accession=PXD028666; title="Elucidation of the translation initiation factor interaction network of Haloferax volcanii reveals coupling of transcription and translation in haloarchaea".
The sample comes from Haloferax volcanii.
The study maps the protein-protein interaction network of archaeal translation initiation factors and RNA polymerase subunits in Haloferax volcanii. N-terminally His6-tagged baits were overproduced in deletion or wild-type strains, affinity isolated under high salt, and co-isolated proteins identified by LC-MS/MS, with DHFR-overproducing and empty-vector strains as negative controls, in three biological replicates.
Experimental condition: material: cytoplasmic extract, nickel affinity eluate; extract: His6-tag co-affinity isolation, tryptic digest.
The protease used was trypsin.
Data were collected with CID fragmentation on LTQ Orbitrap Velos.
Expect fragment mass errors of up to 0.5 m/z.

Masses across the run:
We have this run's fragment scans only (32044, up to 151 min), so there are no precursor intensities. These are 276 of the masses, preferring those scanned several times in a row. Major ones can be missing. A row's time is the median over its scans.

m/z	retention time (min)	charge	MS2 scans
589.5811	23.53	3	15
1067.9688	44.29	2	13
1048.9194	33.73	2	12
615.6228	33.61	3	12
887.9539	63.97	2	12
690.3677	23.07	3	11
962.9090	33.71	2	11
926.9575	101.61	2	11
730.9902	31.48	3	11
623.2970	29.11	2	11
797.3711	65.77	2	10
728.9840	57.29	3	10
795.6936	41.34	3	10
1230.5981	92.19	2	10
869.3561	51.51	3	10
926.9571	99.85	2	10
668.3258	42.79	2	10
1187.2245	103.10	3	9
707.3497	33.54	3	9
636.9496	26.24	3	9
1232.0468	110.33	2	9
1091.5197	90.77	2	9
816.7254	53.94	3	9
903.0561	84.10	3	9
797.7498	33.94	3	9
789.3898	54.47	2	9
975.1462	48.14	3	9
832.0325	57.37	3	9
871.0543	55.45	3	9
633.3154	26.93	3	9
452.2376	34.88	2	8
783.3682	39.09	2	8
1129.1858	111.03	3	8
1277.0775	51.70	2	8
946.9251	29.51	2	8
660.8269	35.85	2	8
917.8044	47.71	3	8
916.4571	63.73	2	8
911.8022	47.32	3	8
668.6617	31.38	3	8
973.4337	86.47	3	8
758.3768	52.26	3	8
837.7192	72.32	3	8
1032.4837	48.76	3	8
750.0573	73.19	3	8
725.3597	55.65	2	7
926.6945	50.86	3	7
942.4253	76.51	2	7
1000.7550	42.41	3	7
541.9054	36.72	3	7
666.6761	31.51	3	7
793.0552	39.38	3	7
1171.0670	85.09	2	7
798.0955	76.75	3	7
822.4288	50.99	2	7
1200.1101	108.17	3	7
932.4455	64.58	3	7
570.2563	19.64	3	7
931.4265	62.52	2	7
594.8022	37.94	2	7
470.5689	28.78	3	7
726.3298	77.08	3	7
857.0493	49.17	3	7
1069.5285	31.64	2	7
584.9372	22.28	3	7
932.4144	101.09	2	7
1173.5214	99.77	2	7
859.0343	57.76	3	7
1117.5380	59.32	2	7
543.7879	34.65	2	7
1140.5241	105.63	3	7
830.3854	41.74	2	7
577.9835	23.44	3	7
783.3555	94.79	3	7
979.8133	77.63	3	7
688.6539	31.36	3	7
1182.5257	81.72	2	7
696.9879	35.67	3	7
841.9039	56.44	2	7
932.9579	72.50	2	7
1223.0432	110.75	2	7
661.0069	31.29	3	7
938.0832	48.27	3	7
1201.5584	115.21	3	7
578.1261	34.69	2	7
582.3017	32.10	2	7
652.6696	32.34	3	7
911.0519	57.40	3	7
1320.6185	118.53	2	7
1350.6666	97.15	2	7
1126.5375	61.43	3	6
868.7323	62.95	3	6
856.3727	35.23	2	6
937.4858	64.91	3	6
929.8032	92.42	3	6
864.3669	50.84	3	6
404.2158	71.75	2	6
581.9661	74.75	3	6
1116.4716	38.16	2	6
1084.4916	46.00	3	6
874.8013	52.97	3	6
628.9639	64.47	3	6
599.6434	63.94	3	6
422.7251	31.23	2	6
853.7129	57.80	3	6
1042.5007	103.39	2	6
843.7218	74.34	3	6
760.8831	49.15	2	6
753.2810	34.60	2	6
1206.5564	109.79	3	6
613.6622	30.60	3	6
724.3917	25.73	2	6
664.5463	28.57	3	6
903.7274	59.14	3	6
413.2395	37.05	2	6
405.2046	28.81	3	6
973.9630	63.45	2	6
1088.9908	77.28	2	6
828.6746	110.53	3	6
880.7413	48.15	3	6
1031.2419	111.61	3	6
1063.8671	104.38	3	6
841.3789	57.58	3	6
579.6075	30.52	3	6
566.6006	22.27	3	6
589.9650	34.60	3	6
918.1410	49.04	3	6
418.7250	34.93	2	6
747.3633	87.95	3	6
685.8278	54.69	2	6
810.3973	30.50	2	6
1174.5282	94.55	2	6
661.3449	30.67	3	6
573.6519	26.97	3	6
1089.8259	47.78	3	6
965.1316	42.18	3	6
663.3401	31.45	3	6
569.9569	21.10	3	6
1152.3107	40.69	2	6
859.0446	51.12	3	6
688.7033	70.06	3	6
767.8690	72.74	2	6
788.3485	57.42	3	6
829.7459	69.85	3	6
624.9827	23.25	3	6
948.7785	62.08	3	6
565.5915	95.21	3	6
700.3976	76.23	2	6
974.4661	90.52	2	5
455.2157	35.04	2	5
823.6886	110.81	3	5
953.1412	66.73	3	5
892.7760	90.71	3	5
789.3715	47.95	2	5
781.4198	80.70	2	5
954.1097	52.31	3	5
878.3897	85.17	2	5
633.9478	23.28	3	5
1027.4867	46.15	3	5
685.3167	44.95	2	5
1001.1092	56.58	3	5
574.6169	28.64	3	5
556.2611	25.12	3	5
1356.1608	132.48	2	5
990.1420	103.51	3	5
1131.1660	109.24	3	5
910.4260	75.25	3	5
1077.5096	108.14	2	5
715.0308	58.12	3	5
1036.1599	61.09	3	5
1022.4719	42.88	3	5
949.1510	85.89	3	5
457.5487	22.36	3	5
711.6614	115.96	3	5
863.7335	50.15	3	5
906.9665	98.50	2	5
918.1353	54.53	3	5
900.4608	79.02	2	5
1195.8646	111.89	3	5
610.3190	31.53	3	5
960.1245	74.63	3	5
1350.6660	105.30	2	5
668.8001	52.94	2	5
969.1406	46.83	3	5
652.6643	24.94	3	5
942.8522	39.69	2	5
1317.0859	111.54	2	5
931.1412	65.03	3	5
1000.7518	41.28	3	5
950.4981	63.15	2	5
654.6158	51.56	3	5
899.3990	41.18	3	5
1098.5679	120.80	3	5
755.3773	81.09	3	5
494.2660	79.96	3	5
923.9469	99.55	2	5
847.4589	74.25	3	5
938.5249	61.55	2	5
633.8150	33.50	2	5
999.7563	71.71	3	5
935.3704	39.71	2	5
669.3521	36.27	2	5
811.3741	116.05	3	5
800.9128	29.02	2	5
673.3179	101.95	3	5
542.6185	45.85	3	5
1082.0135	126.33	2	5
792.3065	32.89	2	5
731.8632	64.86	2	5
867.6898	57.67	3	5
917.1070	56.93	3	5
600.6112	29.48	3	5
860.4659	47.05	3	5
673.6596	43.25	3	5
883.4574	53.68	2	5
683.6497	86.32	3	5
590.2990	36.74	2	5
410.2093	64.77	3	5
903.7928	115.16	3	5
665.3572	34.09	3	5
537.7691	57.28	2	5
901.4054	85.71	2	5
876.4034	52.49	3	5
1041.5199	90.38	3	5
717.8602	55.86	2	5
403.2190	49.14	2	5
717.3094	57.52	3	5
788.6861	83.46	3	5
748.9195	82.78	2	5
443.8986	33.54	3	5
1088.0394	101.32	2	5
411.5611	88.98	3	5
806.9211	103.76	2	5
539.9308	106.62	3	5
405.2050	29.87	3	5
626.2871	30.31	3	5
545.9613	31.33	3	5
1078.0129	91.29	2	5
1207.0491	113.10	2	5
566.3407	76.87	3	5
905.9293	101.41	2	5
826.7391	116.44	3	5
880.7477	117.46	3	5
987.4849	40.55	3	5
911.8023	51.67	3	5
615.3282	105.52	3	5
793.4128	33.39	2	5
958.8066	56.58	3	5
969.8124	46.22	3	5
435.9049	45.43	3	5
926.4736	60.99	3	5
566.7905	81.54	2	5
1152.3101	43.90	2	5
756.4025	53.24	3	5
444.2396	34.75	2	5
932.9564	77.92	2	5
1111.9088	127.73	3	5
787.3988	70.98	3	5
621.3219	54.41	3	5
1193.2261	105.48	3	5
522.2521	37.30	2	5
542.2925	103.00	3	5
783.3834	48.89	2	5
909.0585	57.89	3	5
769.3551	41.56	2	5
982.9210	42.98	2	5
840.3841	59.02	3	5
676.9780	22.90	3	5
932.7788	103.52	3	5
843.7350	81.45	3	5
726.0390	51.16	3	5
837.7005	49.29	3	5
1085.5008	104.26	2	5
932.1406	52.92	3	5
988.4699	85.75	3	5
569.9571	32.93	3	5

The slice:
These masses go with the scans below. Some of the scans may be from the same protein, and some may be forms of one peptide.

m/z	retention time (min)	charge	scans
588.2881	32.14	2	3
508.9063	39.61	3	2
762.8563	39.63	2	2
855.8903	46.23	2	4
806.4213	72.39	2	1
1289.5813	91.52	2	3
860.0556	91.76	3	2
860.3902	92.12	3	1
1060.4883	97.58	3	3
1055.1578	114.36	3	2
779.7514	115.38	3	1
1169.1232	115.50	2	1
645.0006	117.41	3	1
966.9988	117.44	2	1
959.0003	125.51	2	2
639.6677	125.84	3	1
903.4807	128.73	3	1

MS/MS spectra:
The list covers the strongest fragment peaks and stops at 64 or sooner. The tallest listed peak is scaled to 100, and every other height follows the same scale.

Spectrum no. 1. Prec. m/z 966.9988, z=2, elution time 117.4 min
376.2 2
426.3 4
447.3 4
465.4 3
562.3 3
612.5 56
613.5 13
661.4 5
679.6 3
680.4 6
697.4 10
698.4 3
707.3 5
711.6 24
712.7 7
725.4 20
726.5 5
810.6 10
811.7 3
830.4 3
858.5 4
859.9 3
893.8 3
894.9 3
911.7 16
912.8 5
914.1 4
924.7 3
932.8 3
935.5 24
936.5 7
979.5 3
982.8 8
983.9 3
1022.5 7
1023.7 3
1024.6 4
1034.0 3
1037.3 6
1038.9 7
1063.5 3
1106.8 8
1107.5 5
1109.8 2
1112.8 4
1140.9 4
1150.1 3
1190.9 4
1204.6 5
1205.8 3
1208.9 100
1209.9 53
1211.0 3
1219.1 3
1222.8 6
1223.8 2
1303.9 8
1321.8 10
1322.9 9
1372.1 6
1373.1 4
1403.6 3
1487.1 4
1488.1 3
Candidates:
- WLM[Oxidation]DYPEATVVPIVGAR, 0.98
Peak identities: 1208.9 [y(12)+], 612.5 [y(6)+], 1209.9 [y(12)+ iso1], 711.6 [y(7)+], 725.4 [b(5)+], 911.7 [y(9)+], 613.5 [y(6)+ iso1], 810.6 [y(8)+], 1321.8 [b(11)+], 697.4 [a(5)+], 1322.9 [b(11)+ iso1], 982.8 [y(10)+], 1022.5 [b(8)+], 712.7 [y(7)+ iso1], 1222.8 [b(10)+], 726.5 [b(5)+ iso1], 1204.6 [b(10)-H2O+], 912.8 [y(9)+ iso1], 1190.9 [y(12)-H2O+], 447.3 [b(3)+], 1487.1 [y(14)+], 1205.8 [b(10)-H2O+ iso1], 562.3 [b(4)+], 811.7 [y(8)+ iso1], 983.9 [y(10)+ iso1], 1023.7 [b(8)+ iso1], 893.8 [y(9)-H2O+], 1488.1 [y(14)+ iso1], 1223.8 [b(10)+ iso1]

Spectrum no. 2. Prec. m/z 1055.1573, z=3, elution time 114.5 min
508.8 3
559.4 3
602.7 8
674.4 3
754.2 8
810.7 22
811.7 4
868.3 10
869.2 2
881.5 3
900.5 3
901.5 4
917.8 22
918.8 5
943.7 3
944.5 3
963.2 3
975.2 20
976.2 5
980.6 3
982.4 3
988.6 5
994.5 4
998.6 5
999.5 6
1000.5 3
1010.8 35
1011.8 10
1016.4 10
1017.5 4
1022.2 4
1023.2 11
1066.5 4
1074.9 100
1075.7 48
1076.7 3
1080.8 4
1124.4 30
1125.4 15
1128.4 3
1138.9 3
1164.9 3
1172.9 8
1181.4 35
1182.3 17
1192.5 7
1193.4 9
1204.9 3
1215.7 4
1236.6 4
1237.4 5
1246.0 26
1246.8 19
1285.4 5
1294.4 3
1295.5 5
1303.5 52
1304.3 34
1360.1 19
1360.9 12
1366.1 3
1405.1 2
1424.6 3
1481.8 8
Candidates:
- TTDQLDENVGAADVDISTDQWERIMNAR, 0.90
Peak identities: 1074.9 [y(19)++], 1303.5 [y(23)++], 1181.4 [y(21)++], 1010.8 [y(17)++], 1124.4 [y(20)++], 1246.0 [y(22)++], 810.7 [y(13)++], 917.8 [y(15)++], 975.2 [y(16)++], 1360.1 [y(24)++], 868.3 [y(14)++], 602.7 [y(9)++], 754.2 [y(12)++], 999.5 [b(9)-NH3+], 998.6 [b(9)-H2O+], 1215.7 [b(12)+], 1000.5 [b(9)-NH3+ iso1], 559.4 [b(5)+], 674.4 [b(6)+], 900.5 [b(8)-NH3+]

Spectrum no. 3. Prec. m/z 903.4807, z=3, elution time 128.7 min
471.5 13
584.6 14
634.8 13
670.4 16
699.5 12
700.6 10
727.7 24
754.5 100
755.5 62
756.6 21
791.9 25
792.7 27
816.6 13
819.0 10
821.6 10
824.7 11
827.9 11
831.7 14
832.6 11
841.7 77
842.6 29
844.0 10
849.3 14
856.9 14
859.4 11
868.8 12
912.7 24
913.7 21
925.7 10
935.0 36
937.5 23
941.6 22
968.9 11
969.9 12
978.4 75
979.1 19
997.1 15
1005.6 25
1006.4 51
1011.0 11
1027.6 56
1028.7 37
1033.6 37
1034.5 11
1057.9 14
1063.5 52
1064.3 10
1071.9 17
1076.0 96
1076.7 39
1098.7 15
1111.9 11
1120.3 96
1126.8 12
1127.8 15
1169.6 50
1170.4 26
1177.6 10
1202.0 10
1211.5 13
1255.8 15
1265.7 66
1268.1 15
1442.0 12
Candidates:
- GWKVLDEIRAVADEVDASPAQVALR, 0.99
Peak identities: 754.5 [y(7)+], 841.7 [y(8)+ or b(15)++], 978.4 [b(18)++], 755.5 [y(7)+ iso1], 1027.6 [y(10)+], 1063.5 [y(20)++], 1169.6 [y(22)++], 1028.7 [y(10)+ iso1], 1005.6 [y(19)++], 791.9 [b(14)++], 912.7 [y(9)+], 727.7 [b(13)++], 941.6 [b(8)+], 1268.1 [b(24)++], 1255.8 [y(12)+], 471.5 [b(4)+ or b(8)++], 1211.5 [b(23)++], 699.5 [b(6)+], 1126.8 [y(11)+], 1442.0 [y(14)+], 925.7 [b(17)-H2O++]

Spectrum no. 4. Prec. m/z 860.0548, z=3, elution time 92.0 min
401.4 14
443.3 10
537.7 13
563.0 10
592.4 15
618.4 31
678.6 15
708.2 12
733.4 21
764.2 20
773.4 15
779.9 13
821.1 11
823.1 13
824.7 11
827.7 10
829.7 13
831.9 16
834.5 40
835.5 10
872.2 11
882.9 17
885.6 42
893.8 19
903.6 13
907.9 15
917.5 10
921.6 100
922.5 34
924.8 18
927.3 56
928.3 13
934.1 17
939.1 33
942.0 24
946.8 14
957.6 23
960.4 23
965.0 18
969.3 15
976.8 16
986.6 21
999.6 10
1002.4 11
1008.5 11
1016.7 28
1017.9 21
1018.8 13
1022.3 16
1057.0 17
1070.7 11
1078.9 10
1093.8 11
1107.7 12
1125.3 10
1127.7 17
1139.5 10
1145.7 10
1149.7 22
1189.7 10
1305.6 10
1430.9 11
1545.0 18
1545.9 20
Candidates:
- TTDQLDENVGAADVDISTDQWER, 0.90
Peak identities: 921.6 [y(7)+], 834.5 [y(6)+], 922.5 [y(7)+ iso1], 618.4 [y(4)+], 1016.7 [b(9)+ or y(8)-H2O+], 1149.7 [y(9)+], 733.4 [y(5)+], 764.2 [b(15)-H2O++], 903.6 [y(7)-H2O+], 829.7 [b(16)++], 999.6 [b(9)-NH3+], 917.5 [b(8)+], 835.5 [y(6)+ iso1]

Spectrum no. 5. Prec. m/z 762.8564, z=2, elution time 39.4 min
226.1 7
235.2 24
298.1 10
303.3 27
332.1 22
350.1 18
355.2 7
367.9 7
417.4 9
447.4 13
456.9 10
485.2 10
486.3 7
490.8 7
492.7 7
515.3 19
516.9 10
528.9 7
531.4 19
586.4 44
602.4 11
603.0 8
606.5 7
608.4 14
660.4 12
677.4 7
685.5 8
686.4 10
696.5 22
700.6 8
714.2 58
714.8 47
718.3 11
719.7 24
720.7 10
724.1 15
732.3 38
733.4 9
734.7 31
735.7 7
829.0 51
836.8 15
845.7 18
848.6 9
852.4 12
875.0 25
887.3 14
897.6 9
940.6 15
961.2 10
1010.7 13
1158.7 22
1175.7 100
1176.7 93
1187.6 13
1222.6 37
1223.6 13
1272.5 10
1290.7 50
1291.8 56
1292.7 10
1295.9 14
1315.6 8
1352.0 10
Candidates:
- PHDPTEYVAPDGAR, 0.99
Peak identities: 1175.7 [y(11)+], 1176.7 [y(11)+ iso1], 714.2 [y(13)++], 1290.7 [y(12)+], 586.4 [y(6)+], 1222.6 [b(11)+], 303.3 [y(3)+], 235.2 [b(2)+], 332.1 [b(3)-H2O+], 1158.7 [y(11)-NH3+], 515.3 [y(5)+], 350.1 [b(3)+], 447.4 [b(4)+], 1223.6 [b(11)+ iso1], 1010.7 [b(9)+], 848.6 [y(8)+], 603.0 [b(11)-H2O++], 685.5 [y(7)+], 677.4 [b(6)+]

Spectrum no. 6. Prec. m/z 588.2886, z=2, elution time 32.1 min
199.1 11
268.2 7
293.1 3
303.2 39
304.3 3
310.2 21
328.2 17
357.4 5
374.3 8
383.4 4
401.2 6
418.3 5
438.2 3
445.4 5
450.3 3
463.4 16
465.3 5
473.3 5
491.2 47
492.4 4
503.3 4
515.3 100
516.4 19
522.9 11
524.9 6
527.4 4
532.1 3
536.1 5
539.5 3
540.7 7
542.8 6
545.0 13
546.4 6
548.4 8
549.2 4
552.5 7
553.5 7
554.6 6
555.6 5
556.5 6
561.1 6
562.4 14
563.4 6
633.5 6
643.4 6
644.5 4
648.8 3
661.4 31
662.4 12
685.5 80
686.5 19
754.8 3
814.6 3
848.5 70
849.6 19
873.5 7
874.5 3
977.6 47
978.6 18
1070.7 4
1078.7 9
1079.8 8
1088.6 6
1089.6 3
Relative to scan 5, the neutral mass is about 349.14 Da lighter. The peaks in common include scan 5's y(3)+, y(5)+, y(7)+ and y(8)+. Moved by the same mass: scan 5's b(6)+ to 328.2 (b(3)+ here), b(9)+ to 661.4 (b(6)+ here), b(11)+ to 873.5 (b(8)+ here).
Candidates:
- PTEYVAPDGAR, 0.98
Peak identities: 515.3 [y(5)+], 685.5 [y(7)+], 848.5 [y(8)+], 977.6 [y(9)+], 491.2 [b(4)+], 303.2 [y(3)+], 661.4 [b(6)+], 310.2 [b(3)-H2O+], 686.5 [y(7)+ iso1], 849.6 [y(8)+ iso1], 516.4 [y(5)+ iso1], 978.6 [y(9)+ iso1], 328.2 [b(3)+], 463.4 [a(4)+], 562.4 [a(5)+], 662.4 [b(6)+ iso1], 199.1 [b(2)+], 1078.7 [y(10)+], 873.5 [b(8)+], 643.4 [b(6)-H2O+], 401.2 [y(4)-NH3+], 418.3 [y(4)+], 473.3 [b(4)-H2O+], 492.4 [b(4)+ iso1], 874.5 [b(8)+ iso1]

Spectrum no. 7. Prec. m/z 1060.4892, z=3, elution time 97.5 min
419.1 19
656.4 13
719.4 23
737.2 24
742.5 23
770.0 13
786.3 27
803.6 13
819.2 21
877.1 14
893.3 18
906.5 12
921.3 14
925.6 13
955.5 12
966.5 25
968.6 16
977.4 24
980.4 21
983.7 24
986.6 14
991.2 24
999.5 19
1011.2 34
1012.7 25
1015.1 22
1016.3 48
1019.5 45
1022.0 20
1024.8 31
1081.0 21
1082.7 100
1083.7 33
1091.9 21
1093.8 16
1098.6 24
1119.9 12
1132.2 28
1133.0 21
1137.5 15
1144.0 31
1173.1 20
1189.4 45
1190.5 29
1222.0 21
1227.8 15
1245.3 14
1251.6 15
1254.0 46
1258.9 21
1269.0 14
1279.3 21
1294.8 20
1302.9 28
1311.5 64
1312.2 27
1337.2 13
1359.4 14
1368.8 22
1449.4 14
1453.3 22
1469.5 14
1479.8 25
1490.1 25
Against scan 2, the neutral mass is about 16.00 Da heavier. Shifted by that mass, divided by the ion's charge: scan 2's y(15)++ to 925.6, y(19)++ to 1082.7, y(20)++ to 1132.2, y(21)++ to 1189.4, y(22)++ to 1254.0.
Candidates:
- TTDQLDENVGAADVDISTDQWERIM[Oxidation]NAR, 0.90
Peak identities: 1082.7 [y(19)++], 1311.5 [y(23)++], 1016.3 [b(9)+], 1254.0 [y(22)++], 1189.4 [y(21)++], 1132.2 [y(20)++], 786.3 [b(7)-NH3+], 925.6 [y(15)++], 656.4 [b(6)-H2O+], 1337.2 [b(24)++]

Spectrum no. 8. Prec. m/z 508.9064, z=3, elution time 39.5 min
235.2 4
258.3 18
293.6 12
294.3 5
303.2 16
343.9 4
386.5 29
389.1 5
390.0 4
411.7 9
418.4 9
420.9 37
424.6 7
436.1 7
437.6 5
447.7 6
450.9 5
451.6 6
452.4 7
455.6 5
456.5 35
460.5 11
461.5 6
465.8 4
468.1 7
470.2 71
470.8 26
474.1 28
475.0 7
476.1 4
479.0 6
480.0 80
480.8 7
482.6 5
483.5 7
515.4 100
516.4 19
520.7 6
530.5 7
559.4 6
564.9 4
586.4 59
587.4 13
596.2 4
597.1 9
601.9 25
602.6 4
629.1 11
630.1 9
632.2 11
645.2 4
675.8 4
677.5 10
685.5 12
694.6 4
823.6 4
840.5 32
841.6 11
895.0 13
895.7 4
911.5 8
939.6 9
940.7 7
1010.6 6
The same neutral mass as scan 5, at another charge and at about the same time. Shared peaks include that scan's b(2)+, b(6)+, b(9)+, y(3)+, y(5)+, y(6)+ and y(7)+.
Candidates:
- PHDPTEYVAPDGAR, 0.99
Peak identities: 515.4 [y(5)+], 470.2 [b(8)++], 586.4 [y(6)+], 420.9 [b(7)++], 840.5 [b(7)+], 516.4 [y(5)+ iso1], 258.3 [y(5)++], 303.2 [y(3)+], 587.4 [y(6)+ iso1], 685.5 [y(7)+], 841.6 [b(7)+ iso1], 677.5 [b(6)+], 418.4 [y(4)+], 939.6 [b(8)+], 411.7 [b(7)-H2O++], 1010.6 [b(9)+], 235.2 [b(2)+]

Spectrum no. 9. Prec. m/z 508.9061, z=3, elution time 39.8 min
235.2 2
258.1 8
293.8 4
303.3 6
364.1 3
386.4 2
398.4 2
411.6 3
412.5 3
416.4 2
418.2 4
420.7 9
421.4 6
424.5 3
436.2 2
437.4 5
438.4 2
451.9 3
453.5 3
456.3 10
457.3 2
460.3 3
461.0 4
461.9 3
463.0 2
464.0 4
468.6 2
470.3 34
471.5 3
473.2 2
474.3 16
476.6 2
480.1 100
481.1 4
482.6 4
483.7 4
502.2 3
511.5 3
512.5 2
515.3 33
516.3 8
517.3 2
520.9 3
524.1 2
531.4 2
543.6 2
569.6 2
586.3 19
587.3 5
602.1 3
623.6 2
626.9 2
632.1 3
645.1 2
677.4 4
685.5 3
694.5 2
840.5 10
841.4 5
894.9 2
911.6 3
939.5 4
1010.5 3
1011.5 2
Same precursor as scan 8 and at about the same time. Shared peaks include scan 8's b(8)++, b(9)+, y(3)+, y(4)+, y(5)+, y(5)++, y(6)+ and y(7)+.
Candidates:
- PHDPTEYVAPDGAR, 0.99
Peak identities: 470.3 [b(8)++], 515.3 [y(5)+], 586.3 [y(6)+], 840.5 [b(7)+], 420.7 [b(7)++], 258.1 [y(5)++], 516.3 [y(5)+ iso1], 303.3 [y(3)+], 587.3 [y(6)+ iso1], 841.4 [b(7)+ iso1], 418.2 [y(4)+], 677.4 [b(6)+], 939.5 [b(8)+], 1010.5 [b(9)+], 685.5 [y(7)+], 1011.5 [b(9)+ iso1], 235.2 [b(2)+]

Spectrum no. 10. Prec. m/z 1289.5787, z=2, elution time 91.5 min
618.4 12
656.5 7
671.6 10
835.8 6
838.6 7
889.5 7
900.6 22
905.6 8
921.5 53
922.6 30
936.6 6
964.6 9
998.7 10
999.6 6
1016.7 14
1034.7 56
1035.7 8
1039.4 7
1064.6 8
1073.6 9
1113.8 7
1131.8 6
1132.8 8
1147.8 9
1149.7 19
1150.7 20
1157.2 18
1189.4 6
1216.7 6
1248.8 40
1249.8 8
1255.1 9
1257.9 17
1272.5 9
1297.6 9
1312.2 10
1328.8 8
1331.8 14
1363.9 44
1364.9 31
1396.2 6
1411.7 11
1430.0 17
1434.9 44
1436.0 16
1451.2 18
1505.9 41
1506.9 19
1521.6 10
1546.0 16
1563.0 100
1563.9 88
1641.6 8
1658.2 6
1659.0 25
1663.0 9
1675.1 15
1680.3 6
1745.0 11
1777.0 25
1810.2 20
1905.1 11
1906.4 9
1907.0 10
The same neutral mass as scan 4, in a different charge state and at about the same time. The peaks in common include that scan's y(4)+, y(7)+ and y(9)+.
Candidates:
- TTDQLDENVGAADVDISTDQWER, 0.99
Peak identities: 1563.0 [y(14)+], 1563.9 [y(14)+ iso1], 1034.7 [y(8)+], 921.5 [y(7)+], 1363.9 [y(11)+], 1434.9 [y(12)+], 1505.9 [y(13)+], 1248.8 [y(10)+], 1364.9 [y(11)+ iso1], 922.6 [y(7)+ iso1], 900.6 [b(8)-NH3+], 1506.9 [y(13)+ iso1], 1149.7 [y(9)+], 1430.0 [b(14)+], 1436.0 [y(12)+ iso1], 1546.0 [y(14)-NH3+], 1016.7 [b(9)+], 618.4 [y(4)+], 1745.0 [b(17)+], 1905.1 [y(17)+], 1411.7 [b(14)-H2O+], 998.7 [b(9)-H2O+], 1073.6 [b(10)+], 1249.8 [y(10)+ iso1], 1132.8 [y(9)-NH3+], 1035.7 [y(8)+ iso1], 656.5 [b(6)-H2O+], 889.5 [a(8)+], 1131.8 [y(9)-H2O+], 1658.2 [b(16)+]

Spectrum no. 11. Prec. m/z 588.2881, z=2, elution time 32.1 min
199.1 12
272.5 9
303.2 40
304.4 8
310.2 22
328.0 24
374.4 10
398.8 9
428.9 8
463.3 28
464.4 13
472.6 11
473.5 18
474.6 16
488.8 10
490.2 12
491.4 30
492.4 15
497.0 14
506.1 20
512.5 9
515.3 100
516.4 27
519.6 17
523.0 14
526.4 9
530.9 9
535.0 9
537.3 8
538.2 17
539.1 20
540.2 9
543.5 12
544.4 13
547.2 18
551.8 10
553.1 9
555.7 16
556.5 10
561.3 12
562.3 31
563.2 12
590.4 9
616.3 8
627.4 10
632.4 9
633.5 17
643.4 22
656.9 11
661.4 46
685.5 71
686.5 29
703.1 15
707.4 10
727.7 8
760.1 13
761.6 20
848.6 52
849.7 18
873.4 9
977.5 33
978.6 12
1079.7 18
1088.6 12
Same precursor as scan 6 and at about the same time. Shared peaks include that scan's b(4)+, b(6)+, b(8)+, y(3)+, y(5)+, y(7)+, y(8)+ and y(9)+.
Candidates:
- PTEYVAPDGAR, 0.99
Peak identities: 515.3 [y(5)+], 685.5 [y(7)+], 848.6 [y(8)+], 661.4 [b(6)+], 303.2 [y(3)+], 977.5 [y(9)+], 491.4 [b(4)+], 686.5 [y(7)+ iso1], 463.3 [a(4)+], 516.4 [y(5)+ iso1], 643.4 [b(6)-H2O+], 310.2 [b(3)-H2O+], 849.7 [y(8)+ iso1], 199.1 [b(2)+], 978.6 [y(9)+ iso1], 590.4 [b(5)+], 873.4 [b(8)+]

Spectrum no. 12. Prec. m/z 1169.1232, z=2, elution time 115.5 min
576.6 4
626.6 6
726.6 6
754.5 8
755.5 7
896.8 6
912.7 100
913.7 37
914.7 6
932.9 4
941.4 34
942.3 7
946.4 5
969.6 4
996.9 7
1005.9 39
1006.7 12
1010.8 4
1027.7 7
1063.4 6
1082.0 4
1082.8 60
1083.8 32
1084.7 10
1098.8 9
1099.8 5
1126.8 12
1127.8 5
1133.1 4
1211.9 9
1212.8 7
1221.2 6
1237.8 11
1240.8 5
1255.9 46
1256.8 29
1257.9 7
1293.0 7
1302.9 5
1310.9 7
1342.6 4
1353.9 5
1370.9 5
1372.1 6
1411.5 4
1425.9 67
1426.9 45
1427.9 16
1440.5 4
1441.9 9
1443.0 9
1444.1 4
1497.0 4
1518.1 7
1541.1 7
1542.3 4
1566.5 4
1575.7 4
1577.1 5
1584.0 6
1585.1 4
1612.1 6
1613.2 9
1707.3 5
Relative to scan 3, this peptide measures about 371.19 Da lighter. Recurring here: scan 3's y(7)+, y(9)+, y(10)+, y(11)+, y(12)+, y(14)+ and y(19)++.
Candidates:
- VLDEIRAVADEVDASPAQVALR, 0.99
Peak identities: 912.7 [y(9)+], 1425.9 [b(13)+], 1082.8 [b(10)+], 1255.9 [y(12)+], 1426.9 [b(13)+ iso1], 1005.9 [y(19)++], 913.7 [y(9)+ iso1], 941.4 [y(18)++], 1083.8 [b(10)+ iso1], 1256.8 [y(12)+ iso1], 1126.8 [y(11)+], 1237.8 [y(12)-H2O+], 1211.9 [b(11)+], 1443.0 [y(14)+ iso1], 1441.9 [y(14)+], 754.5 [y(7)+], 1212.8 [b(11)+ iso1], 1027.7 [y(10)+], 1310.9 [b(12)+], 1612.1 [y(16)+], 1584.0 [b(15)+], 726.6 [b(6)+], 896.8 [b(8)+], 1127.8 [y(11)+ iso1], 1370.9 [y(13)+], 1497.0 [b(14)+], 1585.1 [b(15)+ iso1]

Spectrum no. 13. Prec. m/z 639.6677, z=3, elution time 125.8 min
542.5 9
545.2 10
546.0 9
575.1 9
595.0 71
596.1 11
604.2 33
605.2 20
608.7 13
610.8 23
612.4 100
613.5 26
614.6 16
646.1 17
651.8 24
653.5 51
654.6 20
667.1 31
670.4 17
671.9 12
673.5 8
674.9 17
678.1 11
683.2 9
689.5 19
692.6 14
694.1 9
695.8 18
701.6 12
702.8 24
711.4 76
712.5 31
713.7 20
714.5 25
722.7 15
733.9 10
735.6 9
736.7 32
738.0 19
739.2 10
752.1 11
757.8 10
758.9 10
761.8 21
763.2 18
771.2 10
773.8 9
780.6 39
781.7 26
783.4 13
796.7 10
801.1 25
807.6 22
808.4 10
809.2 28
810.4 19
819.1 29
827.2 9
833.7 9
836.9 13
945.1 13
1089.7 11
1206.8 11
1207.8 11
Candidates:
- WLMDYPEATVVPIVGAR, 0.90
Peak identities: 612.4 [y(6)+], 711.4 [y(7)+], 595.0 [b(10)-H2O++], 653.5 [b(11)++], 604.2 [b(10)++], 712.5 [y(7)+ iso1], 613.5 [y(6)+ iso1]

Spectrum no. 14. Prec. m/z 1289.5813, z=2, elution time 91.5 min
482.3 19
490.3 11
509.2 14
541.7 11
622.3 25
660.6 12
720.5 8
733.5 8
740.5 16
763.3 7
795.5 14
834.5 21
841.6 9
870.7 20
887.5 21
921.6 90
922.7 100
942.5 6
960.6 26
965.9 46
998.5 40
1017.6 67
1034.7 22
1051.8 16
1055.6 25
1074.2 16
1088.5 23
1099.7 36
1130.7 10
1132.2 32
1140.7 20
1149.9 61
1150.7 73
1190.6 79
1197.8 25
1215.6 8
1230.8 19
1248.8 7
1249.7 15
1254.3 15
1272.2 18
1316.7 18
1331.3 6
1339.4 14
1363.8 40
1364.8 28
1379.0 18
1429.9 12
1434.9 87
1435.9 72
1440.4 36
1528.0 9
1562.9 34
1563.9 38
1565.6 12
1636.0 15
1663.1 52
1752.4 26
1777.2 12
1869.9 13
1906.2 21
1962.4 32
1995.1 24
The same precursor as scan 10 and at about the same time. Shared peaks include scan 10's b(14)+, y(7)+, y(8)+, y(10)+, y(11)+, y(12)+ and y(14)+.
Candidates:
- TTDQLDENVGAADVDISTDQWER, 0.99
Peak identities: 921.6 [y(7)+], 1434.9 [y(12)+], 1435.9 [y(12)+ iso1], 998.5 [b(9)-H2O+], 1363.8 [y(11)+], 1563.9 [y(14)+ iso1], 1562.9 [y(14)+], 1364.8 [y(11)+ iso1], 1055.6 [b(10)-H2O+], 1034.7 [y(8)+], 834.5 [y(6)+], 1429.9 [b(14)+], 490.3 [y(3)+], 1215.6 [b(12)+], 733.5 [y(5)+], 1248.8 [y(10)+]

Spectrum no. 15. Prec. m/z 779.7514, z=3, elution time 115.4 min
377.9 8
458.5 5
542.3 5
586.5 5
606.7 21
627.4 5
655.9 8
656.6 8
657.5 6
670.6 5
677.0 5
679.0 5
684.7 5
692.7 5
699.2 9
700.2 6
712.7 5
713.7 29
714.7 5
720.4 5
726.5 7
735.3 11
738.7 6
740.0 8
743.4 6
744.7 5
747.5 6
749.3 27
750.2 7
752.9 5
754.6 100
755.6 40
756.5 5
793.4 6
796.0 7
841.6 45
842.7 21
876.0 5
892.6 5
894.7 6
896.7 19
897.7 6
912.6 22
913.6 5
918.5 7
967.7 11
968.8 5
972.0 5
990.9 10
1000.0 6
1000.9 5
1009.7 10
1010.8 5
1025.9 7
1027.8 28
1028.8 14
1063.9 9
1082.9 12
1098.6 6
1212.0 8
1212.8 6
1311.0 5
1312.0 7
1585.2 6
Same neutral mass as scan 12, at another charge and at about the same time. Recurring here: scan 12's b(6)+, b(8)+, b(12)+, y(7)+, y(9)+ and y(10)+.
Candidates:
- VLDEIRAVADEVDASPAQVALR, 0.99
Peak identities: 754.6 [y(7)+], 841.6 [y(8)+], 755.6 [y(7)+ iso1], 713.7 [b(13)++], 1027.8 [y(10)+], 749.3 [b(14)++], 912.6 [y(9)+], 606.7 [b(11)++], 842.7 [y(8)+ iso1], 896.7 [b(8)+], 1028.8 [y(10)+ iso1], 967.7 [b(9)+], 1009.7 [y(10)-H2O+], 377.9 [y(7)++], 655.9 [b(12)++], 726.5 [b(6)+], 897.7 [b(8)+ iso1], 894.7 [y(9)-H2O+], 1311.0 [b(12)+], 586.5 [y(5)+], 968.8 [b(9)+ iso1], 458.5 [y(4)+], 913.6 [y(9)+ iso1]

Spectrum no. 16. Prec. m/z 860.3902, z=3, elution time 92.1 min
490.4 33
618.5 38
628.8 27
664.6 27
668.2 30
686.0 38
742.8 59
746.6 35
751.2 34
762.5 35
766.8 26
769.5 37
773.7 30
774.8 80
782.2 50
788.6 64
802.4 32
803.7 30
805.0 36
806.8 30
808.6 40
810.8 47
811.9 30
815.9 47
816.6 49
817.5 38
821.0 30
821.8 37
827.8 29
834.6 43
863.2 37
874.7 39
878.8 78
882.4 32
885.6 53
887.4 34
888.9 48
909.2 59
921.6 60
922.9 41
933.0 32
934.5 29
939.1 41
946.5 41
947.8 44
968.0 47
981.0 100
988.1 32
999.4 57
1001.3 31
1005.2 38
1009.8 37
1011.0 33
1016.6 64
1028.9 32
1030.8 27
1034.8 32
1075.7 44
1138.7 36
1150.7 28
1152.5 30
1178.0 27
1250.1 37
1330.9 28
Candidates:
- TTDQLDENVGAADVDISTDQWER as its M+1 isotope, 0.45
Peak identities: 981.0 [b(19)++], 1016.6 [b(9)+], 921.6 [y(7)+], 782.2 [y(14)++], 834.6 [y(6)+], 618.5 [y(4)+], 490.4 [y(3)+], 1034.8 [y(8)+], 1330.9 [b(13)+]

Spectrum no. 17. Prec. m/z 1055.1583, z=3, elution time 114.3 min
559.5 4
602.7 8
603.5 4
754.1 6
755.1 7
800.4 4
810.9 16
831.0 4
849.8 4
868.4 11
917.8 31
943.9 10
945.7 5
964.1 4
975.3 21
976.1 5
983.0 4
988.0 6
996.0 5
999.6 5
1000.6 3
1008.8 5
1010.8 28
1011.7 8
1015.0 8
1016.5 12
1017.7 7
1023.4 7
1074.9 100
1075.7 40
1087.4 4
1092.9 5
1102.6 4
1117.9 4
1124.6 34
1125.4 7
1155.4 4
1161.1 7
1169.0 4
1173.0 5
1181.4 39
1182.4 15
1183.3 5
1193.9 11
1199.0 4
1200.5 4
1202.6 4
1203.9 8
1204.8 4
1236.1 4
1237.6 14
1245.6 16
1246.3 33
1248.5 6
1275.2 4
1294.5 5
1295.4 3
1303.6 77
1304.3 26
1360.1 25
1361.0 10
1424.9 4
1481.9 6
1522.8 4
The same precursor as scan 2 and at about the same time. Recurring here: that scan's y(15)++, y(16)++, y(17)++, y(19)++, y(21)++, y(22)++, y(23)++ and y(24)++.
Candidates:
- TTDQLDENVGAADVDISTDQWERIMNAR, 0.90
Peak identities: 1074.9 [y(19)++], 1303.6 [y(23)++], 1181.4 [y(21)++], 917.8 [y(15)++], 1010.8 [y(17)++], 1360.1 [y(24)++], 975.3 [y(16)++], 810.9 [y(13)++], 1245.6 [y(22)++], 1016.5 [b(9)+], 1193.9 [b(22)-H2O++], 868.4 [y(14)++], 602.7 [y(9)++], 1203.9 [y(9)+], 999.6 [b(9)-NH3+], 1204.8 [y(9)+ iso1], 559.5 [b(5)+], 1000.6 [b(9)-NH3+ iso1]

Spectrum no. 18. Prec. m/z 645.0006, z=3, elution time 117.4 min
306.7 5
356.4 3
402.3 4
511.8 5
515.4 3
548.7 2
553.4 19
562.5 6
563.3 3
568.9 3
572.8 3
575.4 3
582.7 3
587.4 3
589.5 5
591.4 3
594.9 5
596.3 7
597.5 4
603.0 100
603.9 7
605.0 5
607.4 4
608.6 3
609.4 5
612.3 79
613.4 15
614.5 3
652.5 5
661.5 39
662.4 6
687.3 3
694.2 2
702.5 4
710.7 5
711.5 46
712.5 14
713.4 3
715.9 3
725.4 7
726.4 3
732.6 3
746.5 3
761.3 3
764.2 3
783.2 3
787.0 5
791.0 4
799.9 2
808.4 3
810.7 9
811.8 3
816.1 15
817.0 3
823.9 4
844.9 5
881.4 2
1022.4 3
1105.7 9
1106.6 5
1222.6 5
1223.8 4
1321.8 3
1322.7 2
Same neutral mass as scan 1, in a different charge state and at about the same time. Shared peaks include scan 1's b(5)+, b(10)+, b(11)+, y(7)+ and y(8)+.
Candidates:
- WLM[Oxidation]DYPEATVVPIVGAR, 0.98
Peak identities: 603.0 [b(10)-H2O++], 711.5 [y(7)+], 661.5 [b(11)++], 553.4 [b(9)-H2O++], 816.1 [b(14)++], 712.5 [y(7)+ iso1], 810.7 [y(8)+], 1105.7 [b(9)-H2O+], 725.4 [b(5)+], 1106.6 [b(9)-H2O+ iso1], 1222.6 [b(10)+], 402.3 [y(4)+], 726.4 [b(5)+ iso1], 811.8 [y(8)+ iso1], 515.4 [y(5)+], 1321.8 [b(11)+], 1322.7 [b(11)+ iso1]

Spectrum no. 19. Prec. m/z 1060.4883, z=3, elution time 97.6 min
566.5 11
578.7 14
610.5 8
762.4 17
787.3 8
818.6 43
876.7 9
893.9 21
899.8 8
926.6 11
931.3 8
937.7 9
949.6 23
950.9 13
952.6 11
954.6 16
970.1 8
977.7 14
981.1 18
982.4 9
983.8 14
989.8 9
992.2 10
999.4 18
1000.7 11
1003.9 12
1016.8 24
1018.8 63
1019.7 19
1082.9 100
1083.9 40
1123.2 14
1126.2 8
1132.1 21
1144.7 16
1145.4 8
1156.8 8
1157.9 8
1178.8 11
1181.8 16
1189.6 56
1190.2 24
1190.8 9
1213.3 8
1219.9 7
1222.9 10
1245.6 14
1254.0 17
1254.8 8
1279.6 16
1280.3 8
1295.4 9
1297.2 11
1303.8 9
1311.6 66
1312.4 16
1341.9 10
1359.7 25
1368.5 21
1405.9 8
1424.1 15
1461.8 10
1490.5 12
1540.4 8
Same precursor as scan 7 and at about the same time. The peaks in common include that scan's y(19)++, y(20)++ and y(22)++.
Candidates:
- TTDQLDENVGAADVDISTDQWERIM[Oxidation]NAR, 0.90
Peak identities: 1082.9 [y(19)++], 1018.8 [y(17)++], 818.6 [y(13)++], 1132.1 [y(20)++], 981.1 [b(19)++], 999.4 [b(9)-NH3+], 1254.0 [y(22)++], 610.5 [y(9)++]

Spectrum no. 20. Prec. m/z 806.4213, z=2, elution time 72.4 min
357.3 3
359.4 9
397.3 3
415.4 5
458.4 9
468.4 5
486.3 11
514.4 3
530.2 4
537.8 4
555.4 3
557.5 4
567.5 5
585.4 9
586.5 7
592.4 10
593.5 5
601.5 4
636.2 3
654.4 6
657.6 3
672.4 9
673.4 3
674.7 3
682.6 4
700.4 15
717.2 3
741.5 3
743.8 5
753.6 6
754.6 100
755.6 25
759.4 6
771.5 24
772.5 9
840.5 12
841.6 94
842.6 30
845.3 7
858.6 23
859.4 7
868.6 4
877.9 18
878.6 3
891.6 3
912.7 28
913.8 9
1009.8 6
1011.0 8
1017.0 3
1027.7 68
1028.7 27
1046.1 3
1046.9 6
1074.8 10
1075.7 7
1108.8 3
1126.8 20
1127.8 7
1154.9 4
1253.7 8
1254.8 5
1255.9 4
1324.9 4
Against scan 12, this peptide measures about 725.40 Da lighter. The peaks in common include scan 12's y(7)+, y(9)+, y(10)+ and y(11)+. Shifted by that mass: that scan's b(10)+ to 357.3 (b(4)+ here), b(11)+ to 486.3 (b(5)+ here), b(12)+ to 585.4 (b(6)+ here), b(13)+ to 700.4 (b(7)+ here), b(14)+ to 771.5 (b(8)+ here).
Candidates:
- AVADEVDASPAQVALR, 0.99
Peak identities: 754.6 [y(7)+], 841.6 [y(8)+], 1027.7 [y(10)+], 842.6 [y(8)+ iso1], 912.7 [y(9)+], 1028.7 [y(10)+ iso1], 755.6 [y(7)+ iso1], 771.5 [b(8)+], 858.6 [b(9)+], 1126.8 [y(11)+], 700.4 [b(7)+], 840.5 [b(9)-H2O+], 486.3 [b(5)+], 585.4 [b(6)+], 772.5 [b(8)+ iso1], 359.4 [y(3)+], 913.8 [y(9)+ iso1], 672.4 [a(7)+], 458.4 [y(4)+], 1253.7 [b(13)+], 1127.8 [y(11)+ iso1], 859.4 [b(9)+ iso1], 586.5 [y(5)+], 753.6 [b(8)-H2O+], 1254.8 [b(13)+ iso1], 567.5 [b(6)-H2O+], 468.4 [b(5)-H2O+], 557.5 [a(6)+], 514.4 [y(10)++], 357.3 [b(4)+], 657.6 [y(6)+]

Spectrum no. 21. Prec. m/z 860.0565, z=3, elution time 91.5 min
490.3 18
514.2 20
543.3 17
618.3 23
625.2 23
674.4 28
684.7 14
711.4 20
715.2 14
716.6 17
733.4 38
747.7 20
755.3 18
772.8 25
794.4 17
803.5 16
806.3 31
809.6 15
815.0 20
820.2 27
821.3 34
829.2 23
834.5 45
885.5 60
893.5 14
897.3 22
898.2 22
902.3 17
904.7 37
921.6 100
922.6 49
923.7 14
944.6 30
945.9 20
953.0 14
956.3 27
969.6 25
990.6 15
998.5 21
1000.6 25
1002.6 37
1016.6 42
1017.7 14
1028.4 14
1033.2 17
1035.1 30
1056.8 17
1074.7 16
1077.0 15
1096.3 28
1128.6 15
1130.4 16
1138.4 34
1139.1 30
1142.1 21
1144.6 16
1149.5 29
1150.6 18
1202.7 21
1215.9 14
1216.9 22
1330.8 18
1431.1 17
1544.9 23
The same neutral mass as scan 14, at another charge and at about the same time. Shared peaks include that scan's b(12)+, y(3)+, y(5)+, y(6)+ and y(7)+.
Candidates:
- TTDQLDENVGAADVDISTDQWER, 0.99
Peak identities: 921.6 [y(7)+], 922.6 [y(7)+ iso1], 834.5 [y(6)+], 1016.6 [b(9)+], 733.4 [y(5)+], 1138.4 [b(21)++], 1149.5 [y(9)+], 674.4 [b(6)+], 625.2 [y(10)++], 618.3 [y(4)+], 998.5 [b(9)-H2O+], 1202.7 [b(22)++], 1150.6 [y(9)+ iso1], 490.3 [y(3)+], 1330.8 [b(13)+], 1144.6 [b(11)+], 803.5 [b(7)+], 1215.9 [b(12)+], 1017.7 [b(9)+ iso1], 953.0 [y(17)++]

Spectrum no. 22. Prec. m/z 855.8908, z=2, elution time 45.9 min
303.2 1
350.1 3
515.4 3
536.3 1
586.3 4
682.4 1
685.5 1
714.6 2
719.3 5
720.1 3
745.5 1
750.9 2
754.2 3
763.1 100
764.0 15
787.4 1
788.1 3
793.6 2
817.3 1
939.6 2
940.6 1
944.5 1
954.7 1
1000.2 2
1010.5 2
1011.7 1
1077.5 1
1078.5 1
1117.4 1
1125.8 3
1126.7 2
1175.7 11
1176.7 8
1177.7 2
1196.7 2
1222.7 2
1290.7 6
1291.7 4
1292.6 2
Against scan 5, this peptide measures about 186.07 Da heavier. Recurring here: that scan's y(5)+, y(6)+, y(7)+, y(11)+, y(12)+ and y(13)++. Shifted by that mass: that scan's b(9)+ to 1196.7 (b(11)+ here).
Candidates:
- ADPHDPTEYVAPDGAR, 0.99
Peak identities: 763.1 [y(14)++], 1175.7 [y(11)+], 1176.7 [y(11)+ iso1], 1290.7 [y(12)+], 1291.7 [y(12)+ iso1], 586.3 [y(6)+], 1125.8 [b(10)+], 515.4 [y(5)+], 714.6 [y(13)++], 1196.7 [b(11)+], 1126.7 [b(10)+ iso1], 685.5 [y(7)+]

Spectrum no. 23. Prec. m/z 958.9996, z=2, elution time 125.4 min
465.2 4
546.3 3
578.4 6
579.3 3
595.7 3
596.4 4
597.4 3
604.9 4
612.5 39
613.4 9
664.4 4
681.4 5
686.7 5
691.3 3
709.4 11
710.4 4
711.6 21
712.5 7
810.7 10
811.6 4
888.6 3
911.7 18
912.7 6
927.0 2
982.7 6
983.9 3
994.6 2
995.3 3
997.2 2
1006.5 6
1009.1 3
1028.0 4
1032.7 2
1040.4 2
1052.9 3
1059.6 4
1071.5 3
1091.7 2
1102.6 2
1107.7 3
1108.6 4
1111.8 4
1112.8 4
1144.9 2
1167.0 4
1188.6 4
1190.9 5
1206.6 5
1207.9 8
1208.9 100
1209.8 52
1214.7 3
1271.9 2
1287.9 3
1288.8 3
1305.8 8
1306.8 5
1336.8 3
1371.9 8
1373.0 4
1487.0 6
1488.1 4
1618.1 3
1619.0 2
Relative to scan 18, this peptide measures about 16.00 Da lighter. Shared peaks include that scan's y(7)+ and y(8)+. Shifted by that mass: that scan's b(5)+ to 709.4, b(10)+ to 1206.6, b(11)+ to 1305.8.
Candidates:
- WLMDYPEATVVPIVGAR, 0.99
Peak identities: 1208.9 [y(12)+], 1209.8 [y(12)+ iso1], 612.5 [y(6)+], 711.6 [y(7)+], 911.7 [y(9)+], 709.4 [b(5)+], 810.7 [y(8)+], 613.4 [y(6)+ iso1], 1371.9 [y(13)+], 1305.8 [b(11)+], 712.5 [y(7)+ iso1], 912.7 [y(9)+ iso1], 1487.0 [y(14)+], 982.7 [y(10)+], 1006.5 [b(8)+], 1206.6 [b(10)+], 1190.9 [y(12)-H2O+], 681.4 [a(5)+], 1306.8 [b(11)+ iso1], 1488.1 [y(14)+ iso1], 811.6 [y(8)+ iso1], 1111.8 [y(11)+], 710.4 [b(5)+ iso1], 1373.0 [y(13)+ iso1], 1188.6 [b(10)-H2O+], 1112.8 [y(11)+ iso1], 1107.7 [b(9)+], 983.9 [y(10)+ iso1], 1618.1 [y(15)+], 691.3 [b(5)-H2O+], 546.3 [b(4)+], 1619.0 [y(15)+ iso1]

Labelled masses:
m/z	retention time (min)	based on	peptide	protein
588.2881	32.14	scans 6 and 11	PTEYVAPDGAR	Aldo/keto reductase (A0A8T5CQN5)
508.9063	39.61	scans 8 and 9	PHDPTEYVAPDGAR	Aldo/keto reductase (A0A8T5CQN5)
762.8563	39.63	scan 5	PHDPTEYVAPDGAR	Aldo/keto reductase (A0A8T5CQN5)
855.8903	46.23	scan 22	ADPHDPTEYVAPDGAR	Aldo/keto reductase (A0A8T5CQN5)
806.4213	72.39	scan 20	AVADEVDASPAQVALR	Aldo/keto reductase (A0A8T5CQN5)
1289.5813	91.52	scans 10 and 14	TTDQLDENVGAADVDISTDQWER	Aldo/keto reductase (A0A8T5CQN5)
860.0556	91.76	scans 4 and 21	TTDQLDENVGAADVDISTDQWER	Aldo/keto reductase (A0A8T5CQN5)
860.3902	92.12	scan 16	TTDQLDENVGAADVDISTDQWER as its M+1 isotope (only a guess)	Aldo/keto reductase (A0A8T5CQN5), if the peptide is right
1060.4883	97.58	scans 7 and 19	TTDQLDENVGAADVDISTDQWERIM[Oxidation]NAR	Aldo/keto reductase (A0A8T5CQN5)
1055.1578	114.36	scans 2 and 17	TTDQLDENVGAADVDISTDQWERIMNAR	Aldo/keto reductase (A0A8T5CQN5)
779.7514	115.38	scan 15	VLDEIRAVADEVDASPAQVALR	Aldo/keto reductase (A0A8T5CQN5)
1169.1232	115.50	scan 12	VLDEIRAVADEVDASPAQVALR	Aldo/keto reductase (A0A8T5CQN5)
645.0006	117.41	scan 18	WLM[Oxidation]DYPEATVVPIVGAR	Aldo/keto reductase (A0A8T5CQN5)
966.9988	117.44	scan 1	WLM[Oxidation]DYPEATVVPIVGAR	Aldo/keto reductase (A0A8T5CQN5)
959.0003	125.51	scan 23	WLMDYPEATVVPIVGAR	Aldo/keto reductase (A0A8T5CQN5)
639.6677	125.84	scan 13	WLMDYPEATVVPIVGAR	Aldo/keto reductase (A0A8T5CQN5)
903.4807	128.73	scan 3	GWKVLDEIRAVADEVDASPAQVALR	Aldo/keto reductase (A0A8T5CQN5)

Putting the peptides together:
- Scans 1, 2, 3, 4, 5, 6, 7, 8, 9, 10, 11, 12, 13, 14, 15, 17, 18, 19, 20, 21, 22 and 23: 9 peptides of Aldo/keto reductase (JK351_10530, A0A8T5CQN5). These scans cover residues 230-245 and 261-330 of its 340 residues. Scan 16 may belong here too.